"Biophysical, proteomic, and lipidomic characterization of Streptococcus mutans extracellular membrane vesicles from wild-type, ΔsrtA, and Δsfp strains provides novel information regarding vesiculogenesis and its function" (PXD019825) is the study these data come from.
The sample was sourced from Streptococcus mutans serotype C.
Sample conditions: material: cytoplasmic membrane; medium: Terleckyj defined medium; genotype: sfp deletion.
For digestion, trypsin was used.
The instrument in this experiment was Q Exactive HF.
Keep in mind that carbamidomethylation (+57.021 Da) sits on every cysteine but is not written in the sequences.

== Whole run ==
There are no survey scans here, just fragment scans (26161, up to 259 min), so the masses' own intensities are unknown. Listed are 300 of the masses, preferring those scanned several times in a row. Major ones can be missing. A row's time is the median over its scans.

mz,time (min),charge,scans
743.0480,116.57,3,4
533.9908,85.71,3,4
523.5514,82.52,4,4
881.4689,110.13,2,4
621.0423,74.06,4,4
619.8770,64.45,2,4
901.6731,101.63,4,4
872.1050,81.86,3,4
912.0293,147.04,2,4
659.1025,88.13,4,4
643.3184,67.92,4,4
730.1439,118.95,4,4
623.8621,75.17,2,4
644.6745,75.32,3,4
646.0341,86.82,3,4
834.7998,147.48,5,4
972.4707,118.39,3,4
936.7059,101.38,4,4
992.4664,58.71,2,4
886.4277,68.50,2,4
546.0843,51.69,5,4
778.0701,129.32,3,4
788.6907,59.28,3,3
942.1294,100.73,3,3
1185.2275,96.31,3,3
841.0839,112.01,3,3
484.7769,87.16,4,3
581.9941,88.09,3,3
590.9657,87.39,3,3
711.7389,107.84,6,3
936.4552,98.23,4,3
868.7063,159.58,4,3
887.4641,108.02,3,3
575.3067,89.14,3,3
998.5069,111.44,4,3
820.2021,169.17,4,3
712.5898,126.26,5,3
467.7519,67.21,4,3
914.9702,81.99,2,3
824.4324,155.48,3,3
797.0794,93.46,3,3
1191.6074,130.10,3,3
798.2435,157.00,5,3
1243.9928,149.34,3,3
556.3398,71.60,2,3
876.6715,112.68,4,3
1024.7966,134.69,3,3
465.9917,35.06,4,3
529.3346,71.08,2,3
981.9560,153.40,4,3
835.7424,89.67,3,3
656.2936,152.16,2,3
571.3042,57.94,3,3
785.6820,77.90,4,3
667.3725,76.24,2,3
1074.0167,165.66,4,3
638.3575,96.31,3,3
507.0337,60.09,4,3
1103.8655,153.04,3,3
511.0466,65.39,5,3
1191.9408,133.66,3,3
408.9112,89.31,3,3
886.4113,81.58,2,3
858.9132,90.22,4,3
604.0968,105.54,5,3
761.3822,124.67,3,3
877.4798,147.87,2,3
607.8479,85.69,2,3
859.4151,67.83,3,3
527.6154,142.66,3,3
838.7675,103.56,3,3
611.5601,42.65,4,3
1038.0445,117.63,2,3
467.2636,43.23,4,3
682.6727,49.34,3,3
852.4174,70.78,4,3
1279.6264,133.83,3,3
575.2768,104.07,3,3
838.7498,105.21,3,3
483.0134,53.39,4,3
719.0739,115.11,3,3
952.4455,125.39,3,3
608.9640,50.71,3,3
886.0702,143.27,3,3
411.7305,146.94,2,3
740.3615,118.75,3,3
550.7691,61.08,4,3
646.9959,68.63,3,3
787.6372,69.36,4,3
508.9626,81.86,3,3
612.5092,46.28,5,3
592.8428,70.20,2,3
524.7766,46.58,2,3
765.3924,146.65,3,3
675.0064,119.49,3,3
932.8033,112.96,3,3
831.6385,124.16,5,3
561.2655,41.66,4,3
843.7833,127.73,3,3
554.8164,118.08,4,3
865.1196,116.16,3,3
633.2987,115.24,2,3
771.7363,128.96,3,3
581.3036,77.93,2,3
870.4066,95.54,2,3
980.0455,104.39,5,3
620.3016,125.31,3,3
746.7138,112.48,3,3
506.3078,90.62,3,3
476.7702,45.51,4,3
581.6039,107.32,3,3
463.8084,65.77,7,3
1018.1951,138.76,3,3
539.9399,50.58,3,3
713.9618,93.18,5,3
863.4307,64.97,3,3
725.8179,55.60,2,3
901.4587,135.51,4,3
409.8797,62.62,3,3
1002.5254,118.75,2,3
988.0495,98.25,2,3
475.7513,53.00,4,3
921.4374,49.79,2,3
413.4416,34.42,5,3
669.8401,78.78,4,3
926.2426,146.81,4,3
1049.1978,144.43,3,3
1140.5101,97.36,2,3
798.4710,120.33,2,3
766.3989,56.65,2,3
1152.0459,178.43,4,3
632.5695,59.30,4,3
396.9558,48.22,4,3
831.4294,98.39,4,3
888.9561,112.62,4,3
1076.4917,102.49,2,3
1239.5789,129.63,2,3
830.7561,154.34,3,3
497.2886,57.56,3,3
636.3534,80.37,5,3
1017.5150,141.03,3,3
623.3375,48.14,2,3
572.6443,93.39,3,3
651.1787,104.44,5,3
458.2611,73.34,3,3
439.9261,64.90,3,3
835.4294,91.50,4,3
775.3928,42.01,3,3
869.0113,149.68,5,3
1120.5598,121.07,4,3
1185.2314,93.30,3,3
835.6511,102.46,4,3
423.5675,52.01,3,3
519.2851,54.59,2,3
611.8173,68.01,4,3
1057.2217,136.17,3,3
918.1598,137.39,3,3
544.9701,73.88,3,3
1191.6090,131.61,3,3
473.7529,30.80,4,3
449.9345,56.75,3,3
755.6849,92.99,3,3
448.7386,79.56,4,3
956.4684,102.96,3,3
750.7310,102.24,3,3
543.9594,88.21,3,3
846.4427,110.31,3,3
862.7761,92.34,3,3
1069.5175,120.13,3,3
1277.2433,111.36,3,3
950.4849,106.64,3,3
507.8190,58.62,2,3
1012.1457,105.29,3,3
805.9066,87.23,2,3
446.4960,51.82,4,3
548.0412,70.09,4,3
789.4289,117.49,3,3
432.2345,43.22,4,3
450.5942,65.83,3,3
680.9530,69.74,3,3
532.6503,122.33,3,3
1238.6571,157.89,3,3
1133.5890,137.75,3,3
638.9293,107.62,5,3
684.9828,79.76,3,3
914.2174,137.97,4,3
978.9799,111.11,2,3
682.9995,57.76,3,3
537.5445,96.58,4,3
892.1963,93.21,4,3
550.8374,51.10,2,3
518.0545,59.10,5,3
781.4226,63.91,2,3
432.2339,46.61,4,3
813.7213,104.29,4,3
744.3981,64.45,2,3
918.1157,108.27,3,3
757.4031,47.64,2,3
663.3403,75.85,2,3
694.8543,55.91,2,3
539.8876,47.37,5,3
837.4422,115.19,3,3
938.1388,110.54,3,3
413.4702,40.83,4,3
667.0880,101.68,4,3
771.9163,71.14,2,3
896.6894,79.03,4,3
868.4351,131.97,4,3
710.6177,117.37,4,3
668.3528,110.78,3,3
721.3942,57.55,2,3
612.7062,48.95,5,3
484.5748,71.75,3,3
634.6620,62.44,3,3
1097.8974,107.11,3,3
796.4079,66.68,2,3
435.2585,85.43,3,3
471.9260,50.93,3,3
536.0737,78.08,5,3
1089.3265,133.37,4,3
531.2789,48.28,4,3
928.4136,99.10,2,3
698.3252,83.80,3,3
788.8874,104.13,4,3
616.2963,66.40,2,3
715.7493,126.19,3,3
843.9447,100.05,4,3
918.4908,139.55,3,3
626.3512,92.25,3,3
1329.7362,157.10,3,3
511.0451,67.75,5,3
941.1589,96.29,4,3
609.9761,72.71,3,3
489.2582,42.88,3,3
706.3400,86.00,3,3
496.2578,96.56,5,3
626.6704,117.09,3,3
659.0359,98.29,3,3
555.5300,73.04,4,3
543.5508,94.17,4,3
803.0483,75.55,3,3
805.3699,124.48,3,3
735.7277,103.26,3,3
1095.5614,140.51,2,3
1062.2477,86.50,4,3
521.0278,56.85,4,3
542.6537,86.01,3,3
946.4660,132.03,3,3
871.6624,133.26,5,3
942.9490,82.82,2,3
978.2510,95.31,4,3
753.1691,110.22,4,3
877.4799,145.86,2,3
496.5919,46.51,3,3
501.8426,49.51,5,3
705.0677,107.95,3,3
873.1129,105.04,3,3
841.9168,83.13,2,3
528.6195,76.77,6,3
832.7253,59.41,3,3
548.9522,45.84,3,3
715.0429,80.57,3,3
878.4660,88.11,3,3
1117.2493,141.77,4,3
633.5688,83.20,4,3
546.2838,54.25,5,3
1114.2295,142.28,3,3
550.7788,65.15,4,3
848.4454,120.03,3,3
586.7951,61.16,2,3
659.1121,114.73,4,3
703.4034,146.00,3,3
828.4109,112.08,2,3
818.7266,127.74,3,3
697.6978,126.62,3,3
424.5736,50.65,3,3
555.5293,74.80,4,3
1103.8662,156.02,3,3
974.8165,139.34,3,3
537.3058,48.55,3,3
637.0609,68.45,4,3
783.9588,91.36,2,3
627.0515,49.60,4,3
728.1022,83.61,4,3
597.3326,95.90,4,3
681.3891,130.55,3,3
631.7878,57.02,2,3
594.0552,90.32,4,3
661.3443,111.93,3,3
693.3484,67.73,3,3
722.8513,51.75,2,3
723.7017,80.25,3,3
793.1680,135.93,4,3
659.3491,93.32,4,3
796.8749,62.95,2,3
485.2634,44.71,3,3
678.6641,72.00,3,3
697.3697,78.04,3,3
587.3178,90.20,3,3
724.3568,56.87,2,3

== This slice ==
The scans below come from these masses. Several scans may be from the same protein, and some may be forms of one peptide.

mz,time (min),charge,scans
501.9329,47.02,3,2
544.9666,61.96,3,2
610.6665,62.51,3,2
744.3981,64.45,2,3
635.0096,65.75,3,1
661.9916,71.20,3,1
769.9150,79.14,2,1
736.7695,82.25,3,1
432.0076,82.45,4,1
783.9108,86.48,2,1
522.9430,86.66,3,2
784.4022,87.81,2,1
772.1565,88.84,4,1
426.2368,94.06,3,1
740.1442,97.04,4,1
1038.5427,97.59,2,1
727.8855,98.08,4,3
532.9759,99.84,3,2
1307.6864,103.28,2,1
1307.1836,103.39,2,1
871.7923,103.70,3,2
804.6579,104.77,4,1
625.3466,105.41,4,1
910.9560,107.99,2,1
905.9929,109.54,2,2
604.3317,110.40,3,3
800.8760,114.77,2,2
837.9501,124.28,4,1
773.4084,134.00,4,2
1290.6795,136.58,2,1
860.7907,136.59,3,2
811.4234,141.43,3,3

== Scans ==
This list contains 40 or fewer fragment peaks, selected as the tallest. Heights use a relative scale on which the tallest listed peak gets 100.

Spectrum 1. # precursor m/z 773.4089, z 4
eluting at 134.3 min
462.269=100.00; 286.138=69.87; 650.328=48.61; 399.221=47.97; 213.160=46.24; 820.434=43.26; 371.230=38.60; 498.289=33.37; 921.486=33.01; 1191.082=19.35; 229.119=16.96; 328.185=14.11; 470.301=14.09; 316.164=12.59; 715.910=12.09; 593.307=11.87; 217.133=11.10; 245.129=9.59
Marked peaks: y4 (462.269), y5 +M (593.307), y6 +G (650.328), y8 +GL (820.434), y9 +T (921.486), y22++ (1191.082), b3 +GLD (286.138), b4 +I (399.221), b5 +V (498.289), a4 (371.230), internal-IV (213.160), internal-PF-CO (217.133), internal-LD (229.119), internal-PF (245.129), internal-PFA (316.164), internal-DIV (328.185)
Possible peptides:
* GLDIVIVTTANTDEESRELLTGLGMPFAK [90%]

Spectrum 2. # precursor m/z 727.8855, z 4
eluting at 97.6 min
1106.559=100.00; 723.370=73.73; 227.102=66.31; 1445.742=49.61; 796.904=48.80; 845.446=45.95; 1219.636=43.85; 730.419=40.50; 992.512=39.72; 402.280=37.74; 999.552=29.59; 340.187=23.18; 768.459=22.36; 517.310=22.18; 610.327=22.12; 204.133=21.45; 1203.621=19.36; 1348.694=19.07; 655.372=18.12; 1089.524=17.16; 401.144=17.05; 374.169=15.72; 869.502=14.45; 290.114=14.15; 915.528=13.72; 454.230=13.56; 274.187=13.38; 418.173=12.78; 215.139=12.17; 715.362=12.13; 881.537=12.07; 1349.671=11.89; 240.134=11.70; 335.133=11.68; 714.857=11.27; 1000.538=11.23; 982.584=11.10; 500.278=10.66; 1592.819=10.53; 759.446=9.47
Marked peaks: y2 +VR (274.187), y3 +K (402.280), y4 +D (517.310), y6 +NV (730.419), y7 +D (845.446), y8 +F (992.512), y9 +N (1106.559), y10 +I (1219.636), y10++ (610.327), y11 +E (1348.694), y12 +P (1445.742), y12++ (723.370), y13 +F (1592.819), y13++ (796.904), b3 +GNY (335.133), b11 (1203.621), y4-NH3 (500.278), y9-NH3 (1089.524), y12-NH3++ (714.857), b4-H2O (418.173), internal-TL (215.139), internal-PE (227.102), internal-PEI (340.187), internal-FPE (374.169), internal-PEIN (454.230), y12-NH3++ isotope (715.362)
Possible peptides:
* GNYTLGVKEQLIFPEINFDNVDKVR [99%]

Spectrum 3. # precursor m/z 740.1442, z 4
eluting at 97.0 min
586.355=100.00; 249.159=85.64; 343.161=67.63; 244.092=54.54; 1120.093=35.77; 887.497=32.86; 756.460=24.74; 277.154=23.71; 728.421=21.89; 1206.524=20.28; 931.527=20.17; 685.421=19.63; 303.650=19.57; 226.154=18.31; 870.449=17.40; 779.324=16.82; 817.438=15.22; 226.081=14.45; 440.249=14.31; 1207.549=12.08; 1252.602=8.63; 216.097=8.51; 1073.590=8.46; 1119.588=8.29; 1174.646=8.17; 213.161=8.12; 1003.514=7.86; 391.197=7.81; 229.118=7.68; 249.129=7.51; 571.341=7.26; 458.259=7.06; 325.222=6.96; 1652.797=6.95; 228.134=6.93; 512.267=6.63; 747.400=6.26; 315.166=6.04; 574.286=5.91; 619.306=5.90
Marked peaks: y5 (586.355), y6 +V (685.421), y7 +A (756.460), y8 +M (887.497), y10 +SV (1073.590), y11 +T (1174.646), y20++ (1119.588), b2 +YL (277.154), b3 +N (391.197), b5 +EV (619.306), a2 (249.159), internal-NE-CO (216.097), internal-NE-H2O (226.081), internal-PK (226.154), internal-LN (228.134), internal-EV (229.118), internal-NE (244.092), internal-VPK (325.222), internal-NEV (343.161), internal-PKVD (440.249), internal-PALTE (512.267), y20++ isotope (1120.093)
Possible peptides:
* YLNEVVPALTEKFNYTSVMAVPKVDK isolated at M+2 [80%]
* YLNEVVPALTEKFN(+0.98)YTSVMAVPKVDK isolated at M+1 [10%]

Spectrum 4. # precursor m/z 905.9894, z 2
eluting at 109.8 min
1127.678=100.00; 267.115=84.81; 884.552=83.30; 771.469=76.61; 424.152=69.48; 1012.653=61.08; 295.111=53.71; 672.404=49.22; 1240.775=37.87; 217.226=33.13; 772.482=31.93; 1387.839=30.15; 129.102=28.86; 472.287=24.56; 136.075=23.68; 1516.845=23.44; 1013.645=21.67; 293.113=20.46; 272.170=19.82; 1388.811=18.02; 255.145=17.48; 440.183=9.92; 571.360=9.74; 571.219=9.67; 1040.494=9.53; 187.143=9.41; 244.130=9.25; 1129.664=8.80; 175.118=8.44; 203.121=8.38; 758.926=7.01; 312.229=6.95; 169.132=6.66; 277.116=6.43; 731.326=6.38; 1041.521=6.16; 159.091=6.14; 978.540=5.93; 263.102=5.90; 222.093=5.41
Marked peaks: y1 +R (175.118), y2 +P (272.170), y4 +SL (472.287), y5 +V (571.360), y6 +T (672.404), y7 +V (771.469), y8 +L (884.552), y9 +K (1012.653), y10 +D (1127.678), y11 +L (1240.775), y12 +F (1387.839), y13 +E (1516.845), y13++ (758.926), b2 +MY (295.111), b3 +E (424.152), b4 +F (571.219), b8 (1040.494), y2-NH3 (255.145), a2 (267.115), internal-DK (244.130), internal-EF (277.116), internal-YE (293.113), internal-YEF (440.183), Y immonium (136.075)
Possible peptides:
* MYEFLDKLVTVSLPR [99%]

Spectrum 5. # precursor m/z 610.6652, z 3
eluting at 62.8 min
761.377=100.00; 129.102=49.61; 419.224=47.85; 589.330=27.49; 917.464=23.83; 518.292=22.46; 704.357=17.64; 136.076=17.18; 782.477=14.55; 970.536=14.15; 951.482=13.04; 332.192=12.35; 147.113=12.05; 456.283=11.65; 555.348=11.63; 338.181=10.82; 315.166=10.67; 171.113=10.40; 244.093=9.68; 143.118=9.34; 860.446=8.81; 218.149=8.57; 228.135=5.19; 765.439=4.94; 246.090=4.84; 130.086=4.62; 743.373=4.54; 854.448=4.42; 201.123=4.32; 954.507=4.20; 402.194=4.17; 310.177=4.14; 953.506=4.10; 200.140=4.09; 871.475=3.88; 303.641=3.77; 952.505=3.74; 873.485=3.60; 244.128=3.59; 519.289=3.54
Marked peaks: y1 +K (147.113), y2 +A (218.149), y3 +N (332.192), y4 +S (419.224), y5 +V (518.292), y6 +A (589.330), y7 +D (704.357), y8 +G (761.377), y9 +V (860.446), y10 +G (917.464), b4 (456.283), b5 +V (555.348), b7 +LN (782.477), b9 +MG (970.536), y1-H2O (129.102), y1-NH3 (130.086), y2-H2O (200.140), y2-NH3 (201.123), y3-NH3 (315.166), y4-NH3 (402.194), y8-H2O (743.373), b9-NH3 (953.506), internal-AV-CO (143.118), internal-AV (171.113), internal-LN (228.135), internal-GDA (244.093), internal-DK (244.128), internal-NM (246.090), b9-NH3 isotope (954.507)
Possible peptides:
* VDKIVLNMGVGDAVSNAK [99%]

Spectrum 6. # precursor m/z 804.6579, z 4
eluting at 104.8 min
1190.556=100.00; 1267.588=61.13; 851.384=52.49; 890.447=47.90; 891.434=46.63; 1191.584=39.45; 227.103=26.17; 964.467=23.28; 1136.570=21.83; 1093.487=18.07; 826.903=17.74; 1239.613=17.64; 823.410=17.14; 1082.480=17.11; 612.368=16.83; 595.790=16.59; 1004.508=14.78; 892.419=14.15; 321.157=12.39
Marked peaks: y7 (851.384), y8 +I (964.467), y10 +PE (1190.556), y10++ (595.790), b12 (1267.588), b15++ +KEQ (826.903), b10-H2O (1093.487), b18-H2O++ (1004.508), internal-PE (227.103)
Possible peptides:
* SFDGRGNYTLGVKEQLIFPEINFDNVDK [60%]

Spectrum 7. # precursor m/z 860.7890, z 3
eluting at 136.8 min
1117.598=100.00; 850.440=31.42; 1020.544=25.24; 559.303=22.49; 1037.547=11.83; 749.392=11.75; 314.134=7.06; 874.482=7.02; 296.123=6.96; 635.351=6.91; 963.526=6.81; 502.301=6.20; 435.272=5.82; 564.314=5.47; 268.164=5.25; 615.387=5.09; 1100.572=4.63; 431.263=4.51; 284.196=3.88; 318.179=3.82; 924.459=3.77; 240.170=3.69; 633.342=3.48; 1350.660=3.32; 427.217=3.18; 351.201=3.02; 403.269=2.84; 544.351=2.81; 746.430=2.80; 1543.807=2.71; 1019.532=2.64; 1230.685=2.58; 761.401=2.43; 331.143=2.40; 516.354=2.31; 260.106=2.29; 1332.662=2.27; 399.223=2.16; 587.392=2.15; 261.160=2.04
Marked peaks: y3 +FIR (435.272), y4 +E (564.314), y5 +A (635.351), y5++ (318.179), y6 +N (749.392), y7 +T (850.440), y8 +I (963.526), y9 +G (1020.544), y10 +P (1117.598), y10++ (559.303), y11 +I (1230.685), y14 +PSE (1543.807), b3 +LGL (284.196), b4 +F (431.263), b5 +L (544.351), b6 +A (615.387), b7 +M (746.430), b8 +Q (874.482), b9 +Y (1037.547), b12 +PSE (1350.660), y10-NH3 (1100.572), b9-H2O (1019.532), b12-H2O (1332.662), a4 (403.269), a5 (516.354), a6 (587.392), internal-MQ (260.106), internal-LF (261.160), internal-IPG (268.164), internal-PSE-H2O (296.123), internal-PSE (314.134), internal-AMQ (331.143), internal-PSEI (427.217)
Possible peptides:
* LGLFLAMQYPSEIPGITNAEFIR [99%]

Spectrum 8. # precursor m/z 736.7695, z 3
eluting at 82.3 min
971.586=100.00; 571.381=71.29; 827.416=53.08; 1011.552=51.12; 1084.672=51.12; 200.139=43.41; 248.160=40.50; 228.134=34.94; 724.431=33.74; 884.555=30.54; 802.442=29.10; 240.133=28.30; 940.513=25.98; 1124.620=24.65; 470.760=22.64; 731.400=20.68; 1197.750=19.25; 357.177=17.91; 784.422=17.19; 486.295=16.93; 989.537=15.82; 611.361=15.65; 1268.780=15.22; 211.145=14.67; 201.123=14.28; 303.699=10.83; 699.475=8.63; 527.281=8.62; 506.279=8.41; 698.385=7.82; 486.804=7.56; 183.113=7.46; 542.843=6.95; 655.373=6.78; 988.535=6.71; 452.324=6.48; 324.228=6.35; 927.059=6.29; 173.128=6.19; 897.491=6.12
Marked peaks: y2 +TK (248.160), y5 +PLI (571.381), y6 +K (699.475), y8 +GQ (884.555), y9 +S (971.586), y9++ (486.295), y10 +I (1084.672), y10++ (542.843), y11 +L (1197.750), y12 +A (1268.780), b2 +NL (228.134), b3 +E (357.177), b7 (698.385), b8 +E (827.416), b9 +L (940.513), b9++ (470.760), b10 +A (1011.552), b10++ (506.279), b11 +L (1124.620), a2 (200.139), internal-IS-CO (173.128), internal-IS-H2O (183.113), internal-IS (201.123), internal-PL (211.145), internal-PLI (324.228), internal-KPLI (452.324)
Possible peptides:
* NLEKAAAELALISGQKPLITK [99%]

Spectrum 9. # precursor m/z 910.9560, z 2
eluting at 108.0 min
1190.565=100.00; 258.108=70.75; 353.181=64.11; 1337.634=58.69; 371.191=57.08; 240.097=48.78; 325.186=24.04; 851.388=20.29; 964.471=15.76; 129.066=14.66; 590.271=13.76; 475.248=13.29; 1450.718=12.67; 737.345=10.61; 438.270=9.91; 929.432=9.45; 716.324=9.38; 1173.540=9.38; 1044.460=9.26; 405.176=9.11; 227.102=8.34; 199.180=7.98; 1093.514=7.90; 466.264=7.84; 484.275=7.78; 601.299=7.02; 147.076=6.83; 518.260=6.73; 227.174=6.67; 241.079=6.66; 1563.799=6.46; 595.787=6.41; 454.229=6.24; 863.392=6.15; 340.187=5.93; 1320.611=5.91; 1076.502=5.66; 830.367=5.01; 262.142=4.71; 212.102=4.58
Marked peaks: y2 +DK (262.142), y4 +NV (475.248), y5 +D (590.271), y6 +F (737.345), y7 +N (851.388), y8 +I (964.471), y9 +E (1093.514), y10 +P (1190.565), y10++ (595.787), y11 +F (1337.634), y12 +I (1450.718), y13 +L (1563.799), b2 +EQ (258.108), b3 +L (371.191), b4 +I (484.275), y10-NH3 (1173.540), y11-NH3 (1320.611), b2-H2O (240.097), b2-NH3 (241.079), b3-H2O (353.181), b4-H2O (466.264), internal-LI-CO (199.180), internal-PE (227.102), internal-LI (227.174), internal-PEI (340.187), internal-PEIN (454.229), internal-PEINF (601.299), internal-PEINFD (716.324)
Possible peptides:
* EQLIFPEINFDNVDK [99%]

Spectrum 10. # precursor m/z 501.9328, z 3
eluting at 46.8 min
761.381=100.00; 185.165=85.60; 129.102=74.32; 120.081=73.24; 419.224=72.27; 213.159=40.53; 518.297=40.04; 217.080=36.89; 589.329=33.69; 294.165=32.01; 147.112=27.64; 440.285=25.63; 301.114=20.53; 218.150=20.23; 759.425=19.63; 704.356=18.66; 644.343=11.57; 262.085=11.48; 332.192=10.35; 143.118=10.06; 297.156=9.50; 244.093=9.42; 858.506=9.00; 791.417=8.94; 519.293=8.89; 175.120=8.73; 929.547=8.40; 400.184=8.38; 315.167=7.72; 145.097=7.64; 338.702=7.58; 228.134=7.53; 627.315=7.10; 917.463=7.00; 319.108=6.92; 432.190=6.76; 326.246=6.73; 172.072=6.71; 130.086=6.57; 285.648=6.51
Against scan 5, this peptide measures about 326.20 Da lighter. Shared peaks include that scan's y2, y3, y4, y5, y6, y7, y8 and y10. Shifted by that mass: that scan's b9 to 644.343 (b6 here).
Marked peaks: y1 +K (147.112), y2 +A (218.150), y3 +N (332.192), y4 +S (419.224), y5 +V (518.297), y6 +A (589.329), y7 +D (704.356), y8 +G (761.381), y10 +GV (917.463), b2 +IV (213.159), b3 +L (326.246), b4 +N (440.285), b6 +M(+15.99)G (644.343), y1-H2O (129.102), y1-NH3 (130.086), y3-NH3 (315.167), b6-NH3 (627.315), a2 (185.165), internal-LN (228.134), internal-GDA (244.093), internal-NM(+15.99) (262.085), internal-NM(+15.99)G (319.108), internal-LNM(+15.99)G (432.190)
Possible peptides:
* IVLNM(+15.99)GVGDAVSNAK [99%]

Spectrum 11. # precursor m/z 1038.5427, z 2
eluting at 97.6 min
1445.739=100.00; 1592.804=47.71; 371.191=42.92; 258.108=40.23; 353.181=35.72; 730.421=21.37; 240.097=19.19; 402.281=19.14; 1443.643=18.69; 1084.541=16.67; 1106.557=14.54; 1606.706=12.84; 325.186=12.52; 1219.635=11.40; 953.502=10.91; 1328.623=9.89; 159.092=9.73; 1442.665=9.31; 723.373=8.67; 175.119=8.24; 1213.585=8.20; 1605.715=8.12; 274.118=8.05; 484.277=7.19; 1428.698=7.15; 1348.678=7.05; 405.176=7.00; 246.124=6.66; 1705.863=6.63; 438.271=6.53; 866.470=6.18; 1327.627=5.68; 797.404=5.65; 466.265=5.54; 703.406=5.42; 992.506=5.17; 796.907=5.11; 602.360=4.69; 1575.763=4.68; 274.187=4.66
Relative to scan 9, the neutral mass is about 255.17 Da heavier. Shared peaks include scan 9's b2, b3 and b4. Moved by the same mass: that scan's y4 to 730.421 (y6 here), y6 to 992.506 (y8 here), y7 to 1106.557 (y9 here), y8 to 1219.635 (y10 here), y9 to 1348.678 (y11 here).
Marked peaks: y1 +R (175.119), y2 +V (274.187), y3 +K (402.281), y6 +NVD (730.421), y8 +FD (992.506), y9 +N (1106.557), y10 +I (1219.635), y11 +E (1348.678), y12 +P (1445.739), y12++ (723.373), y13 +F (1592.804), y13++ (796.907), y14 +I (1705.863), b2 +EQ (258.108), b3 +L (371.191), b4 +I (484.277), y12-NH3 (1428.698), y13-NH3 (1575.763), b2-H2O (240.097), b3-H2O (353.181), b4-H2O (466.265), b8-NH3 (953.502), y13++ isotope (797.404)
Possible peptides:
* EQLIFPEINFDNVDKVR [99%]

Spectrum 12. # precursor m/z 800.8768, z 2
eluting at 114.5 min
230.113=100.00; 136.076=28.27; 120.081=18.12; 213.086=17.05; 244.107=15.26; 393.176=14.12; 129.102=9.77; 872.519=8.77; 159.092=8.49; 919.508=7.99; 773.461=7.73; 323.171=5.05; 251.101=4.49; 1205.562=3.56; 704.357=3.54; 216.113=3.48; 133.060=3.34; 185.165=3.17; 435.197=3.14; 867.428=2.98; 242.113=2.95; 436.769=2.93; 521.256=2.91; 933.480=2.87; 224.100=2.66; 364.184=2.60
Marked peaks: y1 +N (133.060), y2 +P (230.113), y3 +Y (393.176), b2 +GW (244.107), y2-NH3 (213.086), a2 (216.113), internal-PGS (242.113), internal-SY (251.101), internal-SYI (364.184), F immonium (120.081), Y immonium (136.076), W immonium (159.092)
Possible peptides:
* GWFNPGSVSYIYPN [90%]

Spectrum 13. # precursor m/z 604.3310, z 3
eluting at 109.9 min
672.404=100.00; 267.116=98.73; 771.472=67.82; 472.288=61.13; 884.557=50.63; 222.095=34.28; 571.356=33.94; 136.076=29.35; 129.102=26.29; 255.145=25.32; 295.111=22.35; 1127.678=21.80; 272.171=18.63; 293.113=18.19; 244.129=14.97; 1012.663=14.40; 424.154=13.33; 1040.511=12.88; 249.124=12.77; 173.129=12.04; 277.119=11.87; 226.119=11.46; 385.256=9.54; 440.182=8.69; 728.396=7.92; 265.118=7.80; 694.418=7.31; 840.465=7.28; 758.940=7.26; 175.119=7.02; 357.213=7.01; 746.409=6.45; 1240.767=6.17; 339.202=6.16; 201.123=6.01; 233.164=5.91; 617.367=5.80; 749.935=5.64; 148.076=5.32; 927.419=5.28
The same neutral mass as scan 4, at another charge and at about the same time. Recurring here: that scan's y4, y5, y6, y7, y8, y10, y11 and y13++.
Marked peaks: y1 +R (175.119), y2 +P (272.171), y3 +L (385.256), y4 +S (472.288), y5 +V (571.356), y6 +T (672.404), y7 +V (771.472), y8 +L (884.557), y10 +DK (1127.678), y11 +L (1240.767), y12++ +F (694.418), y13++ +E (758.940), y14++ +Y (840.465), b2 +MY (295.111), b3 +E (424.154), b8 (1040.511), y2-NH3 (255.145), y13-H2O++ (749.935), a2 (267.116), internal-VT-CO (173.129), internal-VT (201.123), internal-DK (244.129), internal-EF-CO (249.124), internal-YE-CO (265.118), internal-EF (277.119), internal-YE (293.113), internal-LDK (357.213), internal-YEF (440.182), Y immonium (136.076)
Possible peptides:
* MYEFLDKLVTVSLPR [99%]

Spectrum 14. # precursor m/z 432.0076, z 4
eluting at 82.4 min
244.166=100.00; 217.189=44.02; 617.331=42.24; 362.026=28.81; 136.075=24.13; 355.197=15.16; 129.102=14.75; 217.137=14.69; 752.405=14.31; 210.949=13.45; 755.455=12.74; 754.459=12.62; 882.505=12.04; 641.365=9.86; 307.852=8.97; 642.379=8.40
Marked peaks: y2 +PK (244.166), y5 +MLE (617.331), b5 (641.365), b6 +L (754.459), b7 +Q (882.505), y1-H2O (129.102), y3-H2O (355.197)
Possible peptides:
* KRNEILQLLMLEPK [90%]

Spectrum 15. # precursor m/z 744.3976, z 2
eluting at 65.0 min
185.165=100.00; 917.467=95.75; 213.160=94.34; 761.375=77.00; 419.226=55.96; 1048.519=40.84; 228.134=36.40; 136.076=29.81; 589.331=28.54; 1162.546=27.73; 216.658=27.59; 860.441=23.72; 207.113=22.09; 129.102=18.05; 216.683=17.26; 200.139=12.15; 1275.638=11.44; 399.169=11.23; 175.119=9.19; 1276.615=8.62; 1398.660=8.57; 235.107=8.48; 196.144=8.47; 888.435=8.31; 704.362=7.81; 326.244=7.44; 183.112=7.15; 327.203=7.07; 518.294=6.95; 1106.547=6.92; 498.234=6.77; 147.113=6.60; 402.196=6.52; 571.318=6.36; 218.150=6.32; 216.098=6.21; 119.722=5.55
Relative to scan 10, the neutral mass is about 16.00 Da lighter. Shared peaks include scan 10's y1, y2, y4, y5, y6, y7, y8 and y10.
Marked peaks: y1 +K (147.113), y2 +A (218.150), y4 +SN (419.226), y5 +V (518.294), y6 +A (589.331), y7 +D (704.362), y8 +G (761.375), y9 +V (860.441), y10 +G (917.467), y11 +M (1048.519), y12 +N (1162.546), y13 +L (1275.638), b2 +IV (213.160), b3 +L (326.244), y1-H2O (129.102), y2-H2O (200.139), y4-NH3 (402.196), a2 (185.165), internal-LN (228.134), internal-VLN (327.203)
Possible peptides:
* IVLNMGVGDAVSNAK [99%]

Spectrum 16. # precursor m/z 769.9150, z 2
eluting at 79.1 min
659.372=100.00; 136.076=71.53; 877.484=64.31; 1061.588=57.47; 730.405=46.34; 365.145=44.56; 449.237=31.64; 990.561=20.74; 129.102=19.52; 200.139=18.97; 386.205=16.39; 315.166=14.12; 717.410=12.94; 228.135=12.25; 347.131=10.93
Marked peaks: y4 (449.237), y6 +PI (659.372), y7 +A (730.405), y8 +F (877.484), y9 +I (990.561), y10 +A (1061.588), b3 +YSN (365.145), y1-H2O (129.102), b3-H2O (347.131), internal-NI-CO (200.139), internal-NI (228.135), internal-SNI (315.166), internal-SNIA (386.205), Y immonium (136.076)
Possible peptides:
* YSNIAIFAPISNTK [99%]

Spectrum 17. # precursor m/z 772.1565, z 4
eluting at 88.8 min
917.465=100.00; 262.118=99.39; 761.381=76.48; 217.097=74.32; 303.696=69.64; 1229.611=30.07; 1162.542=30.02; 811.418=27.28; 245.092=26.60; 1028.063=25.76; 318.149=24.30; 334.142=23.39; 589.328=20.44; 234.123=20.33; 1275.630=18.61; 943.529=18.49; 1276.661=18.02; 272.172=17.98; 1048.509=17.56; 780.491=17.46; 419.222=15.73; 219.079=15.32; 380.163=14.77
Marked peaks: y4 (419.222), y6 +AV (589.328), y8 +GD (761.381), y10 +GV (917.465), y11 +M (1048.509), y12 +N (1162.542), y13 +L (1275.630), y20++ (1028.063), b2 +FN (262.118), b2-NH3 (245.092), a2 (234.123), internal-M(+15.99)A (219.079), internal-VM(+15.99)A (318.149), internal-SVM(+15.99) (334.142)
Possible peptides:
* FNYTSVM(+15.99)AVPKVDKIVLNMGVGDAVSNAK isolated at M+2 [90%]

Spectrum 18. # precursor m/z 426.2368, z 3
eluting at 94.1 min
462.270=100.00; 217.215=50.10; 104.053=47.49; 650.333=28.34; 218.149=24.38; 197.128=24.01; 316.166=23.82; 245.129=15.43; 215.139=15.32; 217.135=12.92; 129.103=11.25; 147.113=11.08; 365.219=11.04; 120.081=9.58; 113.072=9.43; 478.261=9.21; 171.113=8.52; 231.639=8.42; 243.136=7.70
Marked peaks: y1 +K (147.113), y2 +A (218.149), y3 +F (365.219), y4 +P (462.270), y4++ (231.639), y6 +GM (650.333), b2 +EL (243.136), y1-H2O (129.103), a2 (215.139), internal-GL (171.113), internal-PF-CO (217.135), internal-PF (245.129), internal-PFA (316.166), M immonium (104.053), F immonium (120.081)
Possible peptides:
* ELLTGLGMPFAK [99%]

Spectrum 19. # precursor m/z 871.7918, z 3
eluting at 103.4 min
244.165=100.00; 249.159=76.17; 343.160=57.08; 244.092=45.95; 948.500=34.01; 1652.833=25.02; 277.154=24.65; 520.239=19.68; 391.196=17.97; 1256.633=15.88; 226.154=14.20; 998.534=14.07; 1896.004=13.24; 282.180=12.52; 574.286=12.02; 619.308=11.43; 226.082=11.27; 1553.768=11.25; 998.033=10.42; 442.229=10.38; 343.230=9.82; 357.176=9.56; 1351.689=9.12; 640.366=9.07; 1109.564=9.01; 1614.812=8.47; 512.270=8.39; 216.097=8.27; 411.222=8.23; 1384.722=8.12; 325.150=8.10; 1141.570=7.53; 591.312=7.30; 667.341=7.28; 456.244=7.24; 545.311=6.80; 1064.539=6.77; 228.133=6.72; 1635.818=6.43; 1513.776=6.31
Marked peaks: y2 +PK (244.165), y3 +V (343.230), y5 +MA (545.311), y10 (1109.564), y11 +F (1256.633), y12 +K (1384.722), y13 +E (1513.776), y14 +T (1614.812), y17 +PAL (1896.004), y17++ (948.500), y18++ +V (998.033), b2 +YL (277.154), b3 +N (391.196), b4 +E (520.239), b5 +V (619.308), y2-H2O (226.154), a2 (249.159), a5 (591.312), internal-NE-CO (216.097), internal-NE-H2O (226.082), internal-LN (228.133), internal-NE (244.092), internal-PAL (282.180), internal-NEV-H2O (325.150), internal-NEV (343.160), internal-LNE (357.176), internal-NEVV (442.229), internal-LNEV (456.244), internal-PALTE (512.270), internal-PALTEK (640.366), y18++ isotope (998.534)
Possible peptides:
* YLNEVVPALTEKFNYTSVMAVPK [99%]

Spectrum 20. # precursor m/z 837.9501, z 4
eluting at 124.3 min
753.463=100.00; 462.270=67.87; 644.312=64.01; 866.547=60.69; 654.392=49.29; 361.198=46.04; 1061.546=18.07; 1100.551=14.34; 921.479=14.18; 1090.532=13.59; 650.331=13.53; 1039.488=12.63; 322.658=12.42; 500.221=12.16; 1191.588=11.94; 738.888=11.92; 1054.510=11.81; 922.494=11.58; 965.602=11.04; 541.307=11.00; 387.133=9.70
Marked peaks: y4 (462.270), y6 +GM (650.331), y9 +TGL (921.479), y20++ (1090.532), y22++ +TT (1191.588), b5 (541.307), b6 +I (654.392), b7 +V (753.463), b8 +I (866.547), b9 +V (965.602), b20++ (1100.551)
Possible peptides:
* VRGLDIVIVTTAN(+0.98)TDEESRELLTGLGMPFAK isolated at M+2 [45%]
* VRGLDIVIVTTANTDEESRELLTGLGMPFAK isolated at M+3 [45%]

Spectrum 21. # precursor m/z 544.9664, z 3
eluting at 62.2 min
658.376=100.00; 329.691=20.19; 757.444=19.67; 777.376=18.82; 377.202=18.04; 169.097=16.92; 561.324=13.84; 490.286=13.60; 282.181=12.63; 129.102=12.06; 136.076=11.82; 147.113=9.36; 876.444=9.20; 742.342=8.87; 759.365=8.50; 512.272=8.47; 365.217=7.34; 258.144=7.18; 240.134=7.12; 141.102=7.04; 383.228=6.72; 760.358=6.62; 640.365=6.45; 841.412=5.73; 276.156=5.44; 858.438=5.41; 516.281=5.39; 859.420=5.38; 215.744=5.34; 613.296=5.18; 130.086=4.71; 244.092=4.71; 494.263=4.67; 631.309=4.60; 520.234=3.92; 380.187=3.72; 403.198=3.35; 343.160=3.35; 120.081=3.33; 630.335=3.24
Marked peaks: y1 +K (147.113), y2 +E (276.156), y3 +T (377.202), y4 +L (490.286), y5 +A (561.324), y6 +P (658.376), y6++ (329.691), y7 +V (757.444), b2 +EK (258.144), b6 (777.376), b7 +V (876.444), y1-H2O (129.102), y1-NH3 (130.086), y6-H2O (640.365), b2-H2O (240.134), b3-H2O (403.198), b4-H2O (516.281), b5-NH3 (631.309), b6-H2O (759.365), b6-H2O++ (380.187), b7-H2O (858.438), b7-NH3 (859.420), internal-PA-CO (141.102), internal-PA (169.097), internal-NE (244.092), internal-PAL (282.181), internal-NEV (343.160), internal-PALT (383.228), internal-PALTE (512.272), Y immonium (136.076)
Possible peptides:
* EKYLNEVVPALTEK [99%]

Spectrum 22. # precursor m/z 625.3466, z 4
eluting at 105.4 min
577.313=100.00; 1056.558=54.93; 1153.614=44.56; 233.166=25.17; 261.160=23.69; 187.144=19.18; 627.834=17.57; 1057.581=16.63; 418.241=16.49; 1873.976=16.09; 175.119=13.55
Marked peaks: y1 +R (175.119), y3 +KD (418.241), y9 (1056.558), y10 +P (1153.614), y10++ (577.313), y11++ +T (627.834), internal-FI-CO (233.166), internal-FI (261.160)
Possible peptides:
* QKVPDGVFIFLTPPDLAELKDR [60%]

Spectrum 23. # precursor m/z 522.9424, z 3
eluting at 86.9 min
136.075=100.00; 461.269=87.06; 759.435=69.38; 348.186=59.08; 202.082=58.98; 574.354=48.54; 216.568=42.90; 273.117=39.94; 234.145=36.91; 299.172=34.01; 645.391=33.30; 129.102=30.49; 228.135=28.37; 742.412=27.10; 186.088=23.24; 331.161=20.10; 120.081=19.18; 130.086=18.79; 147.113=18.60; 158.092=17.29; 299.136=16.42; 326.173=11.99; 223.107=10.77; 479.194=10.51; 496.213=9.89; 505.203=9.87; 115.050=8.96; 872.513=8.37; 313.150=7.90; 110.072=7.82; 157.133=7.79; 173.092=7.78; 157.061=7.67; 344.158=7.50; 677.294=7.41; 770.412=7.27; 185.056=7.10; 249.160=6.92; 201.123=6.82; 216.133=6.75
Marked peaks: y1 +K (147.113), y2 +S (234.145), y3 +N (348.186), y4 +I (461.269), y5 +I (574.354), y6 +A (645.391), y7 +N (759.435), y8 +I (872.513), b2 +SN (202.082), b3 +A (273.117), b4 +A (344.158), y1-H2O (129.102), y1-NH3 (130.086), y2-H2O (216.133), y3-NH3 (331.161), y7-NH3 (742.412), b2-NH3 (185.056), b7-H2O (677.294), internal-NA-CO (158.092), internal-AT (173.092), internal-NA (186.088), internal-IN (228.135), internal-INA (299.172), Y immonium (136.075)
Possible peptides:
* SNAATSYINAIINSK [99%]

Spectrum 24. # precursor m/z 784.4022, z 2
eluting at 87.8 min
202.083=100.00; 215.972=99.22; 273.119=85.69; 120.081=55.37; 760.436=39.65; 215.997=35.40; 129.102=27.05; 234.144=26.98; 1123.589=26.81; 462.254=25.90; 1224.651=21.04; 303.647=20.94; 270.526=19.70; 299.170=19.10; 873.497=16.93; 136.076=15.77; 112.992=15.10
Relative to scan 23, the neutral mass is about 0.98 Da heavier. The peaks in common include that scan's b2, b3 and y2. Moved by the same mass: that scan's y4 to 462.254, y8 to 873.497.
Marked peaks: y2 +SK (234.144), y4 +IN(+0.98) (462.254), y8 (873.497), y10 +SY (1123.589), y11 +T (1224.651), b2 +SN (202.083), b3 +A (273.119), y1-H2O (129.102), internal-INA (299.170), Y immonium (136.076)
Possible peptides:
* SNAATSYINAIIN(+0.98)SK [95%]

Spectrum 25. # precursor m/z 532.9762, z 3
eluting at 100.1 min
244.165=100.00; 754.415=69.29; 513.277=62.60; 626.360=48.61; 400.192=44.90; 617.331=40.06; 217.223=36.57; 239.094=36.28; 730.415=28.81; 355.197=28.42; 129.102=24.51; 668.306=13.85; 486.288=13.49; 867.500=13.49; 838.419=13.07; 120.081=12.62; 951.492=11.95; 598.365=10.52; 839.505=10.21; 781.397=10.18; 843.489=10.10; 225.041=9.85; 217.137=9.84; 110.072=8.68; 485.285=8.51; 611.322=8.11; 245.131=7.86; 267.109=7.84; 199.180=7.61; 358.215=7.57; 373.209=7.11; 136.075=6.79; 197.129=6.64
Compared with scan 14, this peptide measures about 128.09 Da lighter. Recurring here: scan 14's y2 and y5. Moved by the same mass: scan 14's b5 to 513.277 (b4 here), b6 to 626.360 (b5 here), b7 to 754.415 (b6 here).
Marked peaks: y2 +PK (244.165), y3 +E (373.209), y4 +L (486.288), y5 +M (617.331), y6 +L (730.415), b3 +RNE (400.192), b4 +I (513.277), b5 +L (626.360), b6 +Q (754.415), b7 +L (867.500), y1-H2O (129.102), y3-H2O (355.197), a4 (485.285), a5 (598.365), a7 (839.505), internal-LM-CO (217.137), internal-LM (245.131), internal-LLM (358.215)
Possible peptides:
* RNEILQLLMLEPK [99%]

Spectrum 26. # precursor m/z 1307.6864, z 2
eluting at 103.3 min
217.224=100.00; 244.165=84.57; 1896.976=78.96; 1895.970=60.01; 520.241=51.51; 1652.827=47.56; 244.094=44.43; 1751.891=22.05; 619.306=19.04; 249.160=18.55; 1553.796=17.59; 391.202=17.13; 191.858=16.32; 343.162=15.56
Marked peaks: y2 +PK (244.165), y17 (1895.970), b3 +YLN (391.202), b4 +E (520.241), b5 +V (619.306), a2 (249.160), internal-NE (244.094), internal-NEV (343.162), y17 isotope (1896.976)
Possible peptides:
* YLNEVVPALTEKFNYTSVMAVPK isolated at M+1 [55%]

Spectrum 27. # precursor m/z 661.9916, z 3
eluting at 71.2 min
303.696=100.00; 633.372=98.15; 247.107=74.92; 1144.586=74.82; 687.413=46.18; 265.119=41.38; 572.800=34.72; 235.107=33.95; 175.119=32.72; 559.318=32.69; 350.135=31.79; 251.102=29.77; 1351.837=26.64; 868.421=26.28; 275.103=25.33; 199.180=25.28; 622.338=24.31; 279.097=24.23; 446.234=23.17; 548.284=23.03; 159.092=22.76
Marked peaks: y1 +R (175.119), y4 +AAE (446.234), y5 +L (559.318), y6 +K (687.413), y10 (1144.586), y10++ (572.800), y11++ +V (622.338), b2-H2O (275.103), a2 (265.119), internal-DYA (350.135)
Possible peptides:
* EYDYAVVNDEVKLAAER [90%]

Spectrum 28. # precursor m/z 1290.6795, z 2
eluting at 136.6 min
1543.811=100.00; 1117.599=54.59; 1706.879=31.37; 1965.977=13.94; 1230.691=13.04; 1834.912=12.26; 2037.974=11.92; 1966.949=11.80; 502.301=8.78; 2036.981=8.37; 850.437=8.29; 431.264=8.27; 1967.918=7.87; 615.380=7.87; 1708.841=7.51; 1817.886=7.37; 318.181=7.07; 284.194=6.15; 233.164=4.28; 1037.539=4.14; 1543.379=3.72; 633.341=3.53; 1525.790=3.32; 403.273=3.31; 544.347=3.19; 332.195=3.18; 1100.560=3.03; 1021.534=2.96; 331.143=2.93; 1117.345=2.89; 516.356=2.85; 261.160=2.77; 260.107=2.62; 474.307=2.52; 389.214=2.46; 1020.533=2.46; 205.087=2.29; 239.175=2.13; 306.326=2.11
Same neutral mass as scan 7, at another charge and at about the same time. Recurring here: that scan's b5, b6, b9, y7, y9, y10, y11 and y14.
Marked peaks: y7 (850.437), y9 +GI (1020.533), y10 +P (1117.599), y11 +I (1230.691), y14 +PSE (1543.811), y15 +Y (1706.879), y16 +Q (1834.912), y17 +M (1965.977), y18 +A (2036.981), b3 +LGL (284.194), b4 +F (431.264), b5 +L (544.347), b6 +A (615.380), b9 +MQY (1037.539), y10-NH3 (1100.560), y14-H2O (1525.790), y16-NH3 (1817.886), internal-LF-CO (233.164), internal-MQ (260.107), internal-LF (261.160), internal-GLF (318.181), internal-AMQ (331.143), internal-FLA (332.195), y9 isotope (1021.534), y18 isotope (2037.974)
Possible peptides:
* LGLFLAMQYPSEIPGITNAEFIR [99%]

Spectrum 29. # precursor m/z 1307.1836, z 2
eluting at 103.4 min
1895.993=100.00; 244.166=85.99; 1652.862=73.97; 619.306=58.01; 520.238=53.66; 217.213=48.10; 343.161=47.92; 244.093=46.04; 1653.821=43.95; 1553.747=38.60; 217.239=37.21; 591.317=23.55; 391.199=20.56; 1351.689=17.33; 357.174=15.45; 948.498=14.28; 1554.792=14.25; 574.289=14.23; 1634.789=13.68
The same neutral mass as scan 19, in a different charge state and at about the same time. The peaks in common include that scan's b3, b4, b5, y2, y17 and y17++.
Marked peaks: y2 +PK (244.166), y17 (1895.993), y17++ (948.498), b3 +YLN (391.199), b4 +E (520.238), b5 +V (619.306), a5 (591.317), internal-NE (244.093), internal-NEV (343.161), internal-LNE (357.174)
Possible peptides:
* YLNEVVPALTEKFNYTSVMAVPK [60%]

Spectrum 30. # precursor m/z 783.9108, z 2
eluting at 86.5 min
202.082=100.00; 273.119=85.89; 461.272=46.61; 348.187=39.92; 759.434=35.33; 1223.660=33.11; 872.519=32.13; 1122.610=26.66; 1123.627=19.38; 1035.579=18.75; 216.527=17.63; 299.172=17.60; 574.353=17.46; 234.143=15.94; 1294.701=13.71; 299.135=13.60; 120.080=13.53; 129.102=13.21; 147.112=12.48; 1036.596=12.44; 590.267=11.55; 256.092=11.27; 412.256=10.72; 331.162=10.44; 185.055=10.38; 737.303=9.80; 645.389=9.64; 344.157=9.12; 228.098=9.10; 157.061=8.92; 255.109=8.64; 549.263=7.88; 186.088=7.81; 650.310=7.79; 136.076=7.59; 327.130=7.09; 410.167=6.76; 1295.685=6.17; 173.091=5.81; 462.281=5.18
Same neutral mass as scan 23, at another charge and at about the same time. Shared peaks include scan 23's y1, y2, y3, y4, y5, y6, y7 and y8.
Marked peaks: y1 +K (147.112), y2 +S (234.143), y3 +N (348.187), y4 +I (461.272), y5 +I (574.353), y6 +A (645.389), y7 +N (759.434), y8 +I (872.519), y9 +Y (1035.579), y10 +S (1122.610), y11 +T (1223.660), y12 +A (1294.701), b2 +SN (202.082), b3 +A (273.119), b4 +A (344.157), y1-H2O (129.102), y3-NH3 (331.162), b2-NH3 (185.055), b3-H2O (255.109), b3-NH3 (256.092), b4-NH3 (327.130), internal-AT (173.091), internal-NA (186.088), internal-INA (299.172), internal-INAI (412.256), Y immonium (136.076)
Possible peptides:
* SNAATSYINAIINSK [99%]

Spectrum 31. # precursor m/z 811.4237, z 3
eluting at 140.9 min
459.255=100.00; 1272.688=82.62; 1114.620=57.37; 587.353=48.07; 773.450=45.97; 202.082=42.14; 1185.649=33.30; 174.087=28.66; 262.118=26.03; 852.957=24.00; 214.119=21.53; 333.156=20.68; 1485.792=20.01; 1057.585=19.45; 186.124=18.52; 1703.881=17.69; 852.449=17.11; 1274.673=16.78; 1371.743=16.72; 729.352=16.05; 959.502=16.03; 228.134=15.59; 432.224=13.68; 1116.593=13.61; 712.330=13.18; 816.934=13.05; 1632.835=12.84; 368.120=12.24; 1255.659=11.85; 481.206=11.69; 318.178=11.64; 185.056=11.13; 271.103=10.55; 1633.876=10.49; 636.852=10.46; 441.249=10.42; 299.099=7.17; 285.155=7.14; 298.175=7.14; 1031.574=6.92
Marked peaks: -
Possible peptides: unknown

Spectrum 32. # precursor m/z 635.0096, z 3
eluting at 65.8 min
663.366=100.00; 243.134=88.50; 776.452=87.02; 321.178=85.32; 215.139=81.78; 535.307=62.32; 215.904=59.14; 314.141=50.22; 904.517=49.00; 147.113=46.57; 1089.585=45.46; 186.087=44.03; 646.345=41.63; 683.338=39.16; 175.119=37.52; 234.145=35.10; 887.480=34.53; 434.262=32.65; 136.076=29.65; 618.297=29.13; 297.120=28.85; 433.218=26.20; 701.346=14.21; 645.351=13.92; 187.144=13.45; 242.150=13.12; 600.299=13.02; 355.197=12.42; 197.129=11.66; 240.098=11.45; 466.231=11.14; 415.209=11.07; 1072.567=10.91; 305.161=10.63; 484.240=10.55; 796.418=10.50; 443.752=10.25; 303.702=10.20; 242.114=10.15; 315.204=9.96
Marked peaks: y1 +K (147.113), y2 +S (234.145), y3 +S (321.178), y4 +L (434.262), y5 +T (535.307), y6 +Q (663.366), y7 +I (776.452), y8 +Q (904.517), y10 +GQ (1089.585), b2 +LE (243.134), b6 (600.299), b7 +T (701.346), y6-H2O (645.351), y6-NH3 (646.345), y8-NH3 (887.480), y8-H2O++ (443.752), y10-NH3 (1072.567), b7-H2O (683.338), b8-H2O (796.418), a2 (215.139), internal-GQ (186.087), internal-QI (242.150)
Possible peptides:
* LEAQSATLGQQIQTLSSK [99%]

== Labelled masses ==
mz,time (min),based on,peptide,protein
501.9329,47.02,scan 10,IVLNM(+15.99)GVGDAVSNAK,rplE
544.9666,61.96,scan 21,EKYLNEVVPALTEK,rplE
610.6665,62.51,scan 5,VDKIVLNMGVGDAVSNAK,rplE
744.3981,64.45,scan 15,IVLNMGVGDAVSNAK,rplE
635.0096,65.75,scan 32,LEAQSATLGQQIQTLSSK,gbpB
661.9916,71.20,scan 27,EYDYAVVNDEVKLAAER,gmk
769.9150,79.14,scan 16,YSNIAIFAPISNTK,Type II toxin-antitoxin system PemK/MazF family toxin (A0AAX1K277)
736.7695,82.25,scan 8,NLEKAAAELALISGQKPLITK,rplE
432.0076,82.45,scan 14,KRNEILQLLMLEPK,sufC
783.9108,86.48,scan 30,SNAATSYINAIINSK,gbpB
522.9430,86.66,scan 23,SNAATSYINAIINSK,gbpB
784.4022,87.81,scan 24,SNAATSYINAIIN(+0.98)SK,gbpB
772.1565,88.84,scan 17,FNYTSVM(+15.99)AVPKVDKIVLNMGVGDAVSNAK isolated at M+2,rplE
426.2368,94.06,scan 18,ELLTGLGMPFAK,rplE
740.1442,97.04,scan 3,YLNEVVPALTEKFNYTSVMAVPKVDK isolated at M+2 (uncertain),rplE
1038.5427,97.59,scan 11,EQLIFPEINFDNVDKVR,rplE
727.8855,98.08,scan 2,GNYTLGVKEQLIFPEINFDNVDKVR,rplE
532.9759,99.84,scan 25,RNEILQLLMLEPK,sufC
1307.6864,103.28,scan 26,YLNEVVPALTEKFNYTSVMAVPK isolated at M+1 (uncertain),"rplE, if the peptide is right"
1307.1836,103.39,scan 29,YLNEVVPALTEKFNYTSVMAVPK (uncertain),"rplE, if the peptide is right"
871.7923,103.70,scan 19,YLNEVVPALTEKFNYTSVMAVPK,rplE
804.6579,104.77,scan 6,SFDGRGNYTLGVKEQLIFPEINFDNVDK (uncertain),"rplE, if the peptide is right"
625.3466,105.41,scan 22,QKVPDGVFIFLTPPDLAELKDR (uncertain),"gmk, if the peptide is right"
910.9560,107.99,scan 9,EQLIFPEINFDNVDK,rplE
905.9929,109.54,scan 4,MYEFLDKLVTVSLPR,rplE
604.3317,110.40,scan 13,MYEFLDKLVTVSLPR,rplE
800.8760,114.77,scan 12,GWFNPGSVSYIYPN,gbpB
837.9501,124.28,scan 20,VRGLDIVIVTTAN(+0.98)TDEESRELLTGLGMPFAK isolated at M+2 (uncertain),rplE
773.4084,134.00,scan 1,GLDIVIVTTANTDEESRELLTGLGMPFAK,rplE
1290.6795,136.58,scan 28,LGLFLAMQYPSEIPGITNAEFIR,sufC
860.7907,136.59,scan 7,LGLFLAMQYPSEIPGITNAEFIR,sufC
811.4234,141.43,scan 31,unassigned,-

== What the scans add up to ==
- Scans 1, 2, 3, 4, 5, 8, 9, 10, 11, 13, 15, 17, 18, 19, 20 and 21: 14 peptides of Large ribosomal subunit protein uL5 (rplE, Q8DS25). These scans cover residues 7-70, 97-111 and 127-180 of its 180 residues. Scans 6, 26 and 29 may belong here too.
- Scans 7, 14, 25 and 28: 3 peptides of Fe-S cluster assembly ATPase SufC (sufC, A0AAX1K0V3). These scans cover residues 80-102 and 152-165 of its 256 residues.
- Scans 12, 23, 24, 30 and 32: 3 peptides of Glucan-binding protein B (gbpB, D9N521). These scans cover residues 79-96, 114-128 and 420-433 of its 433 residues.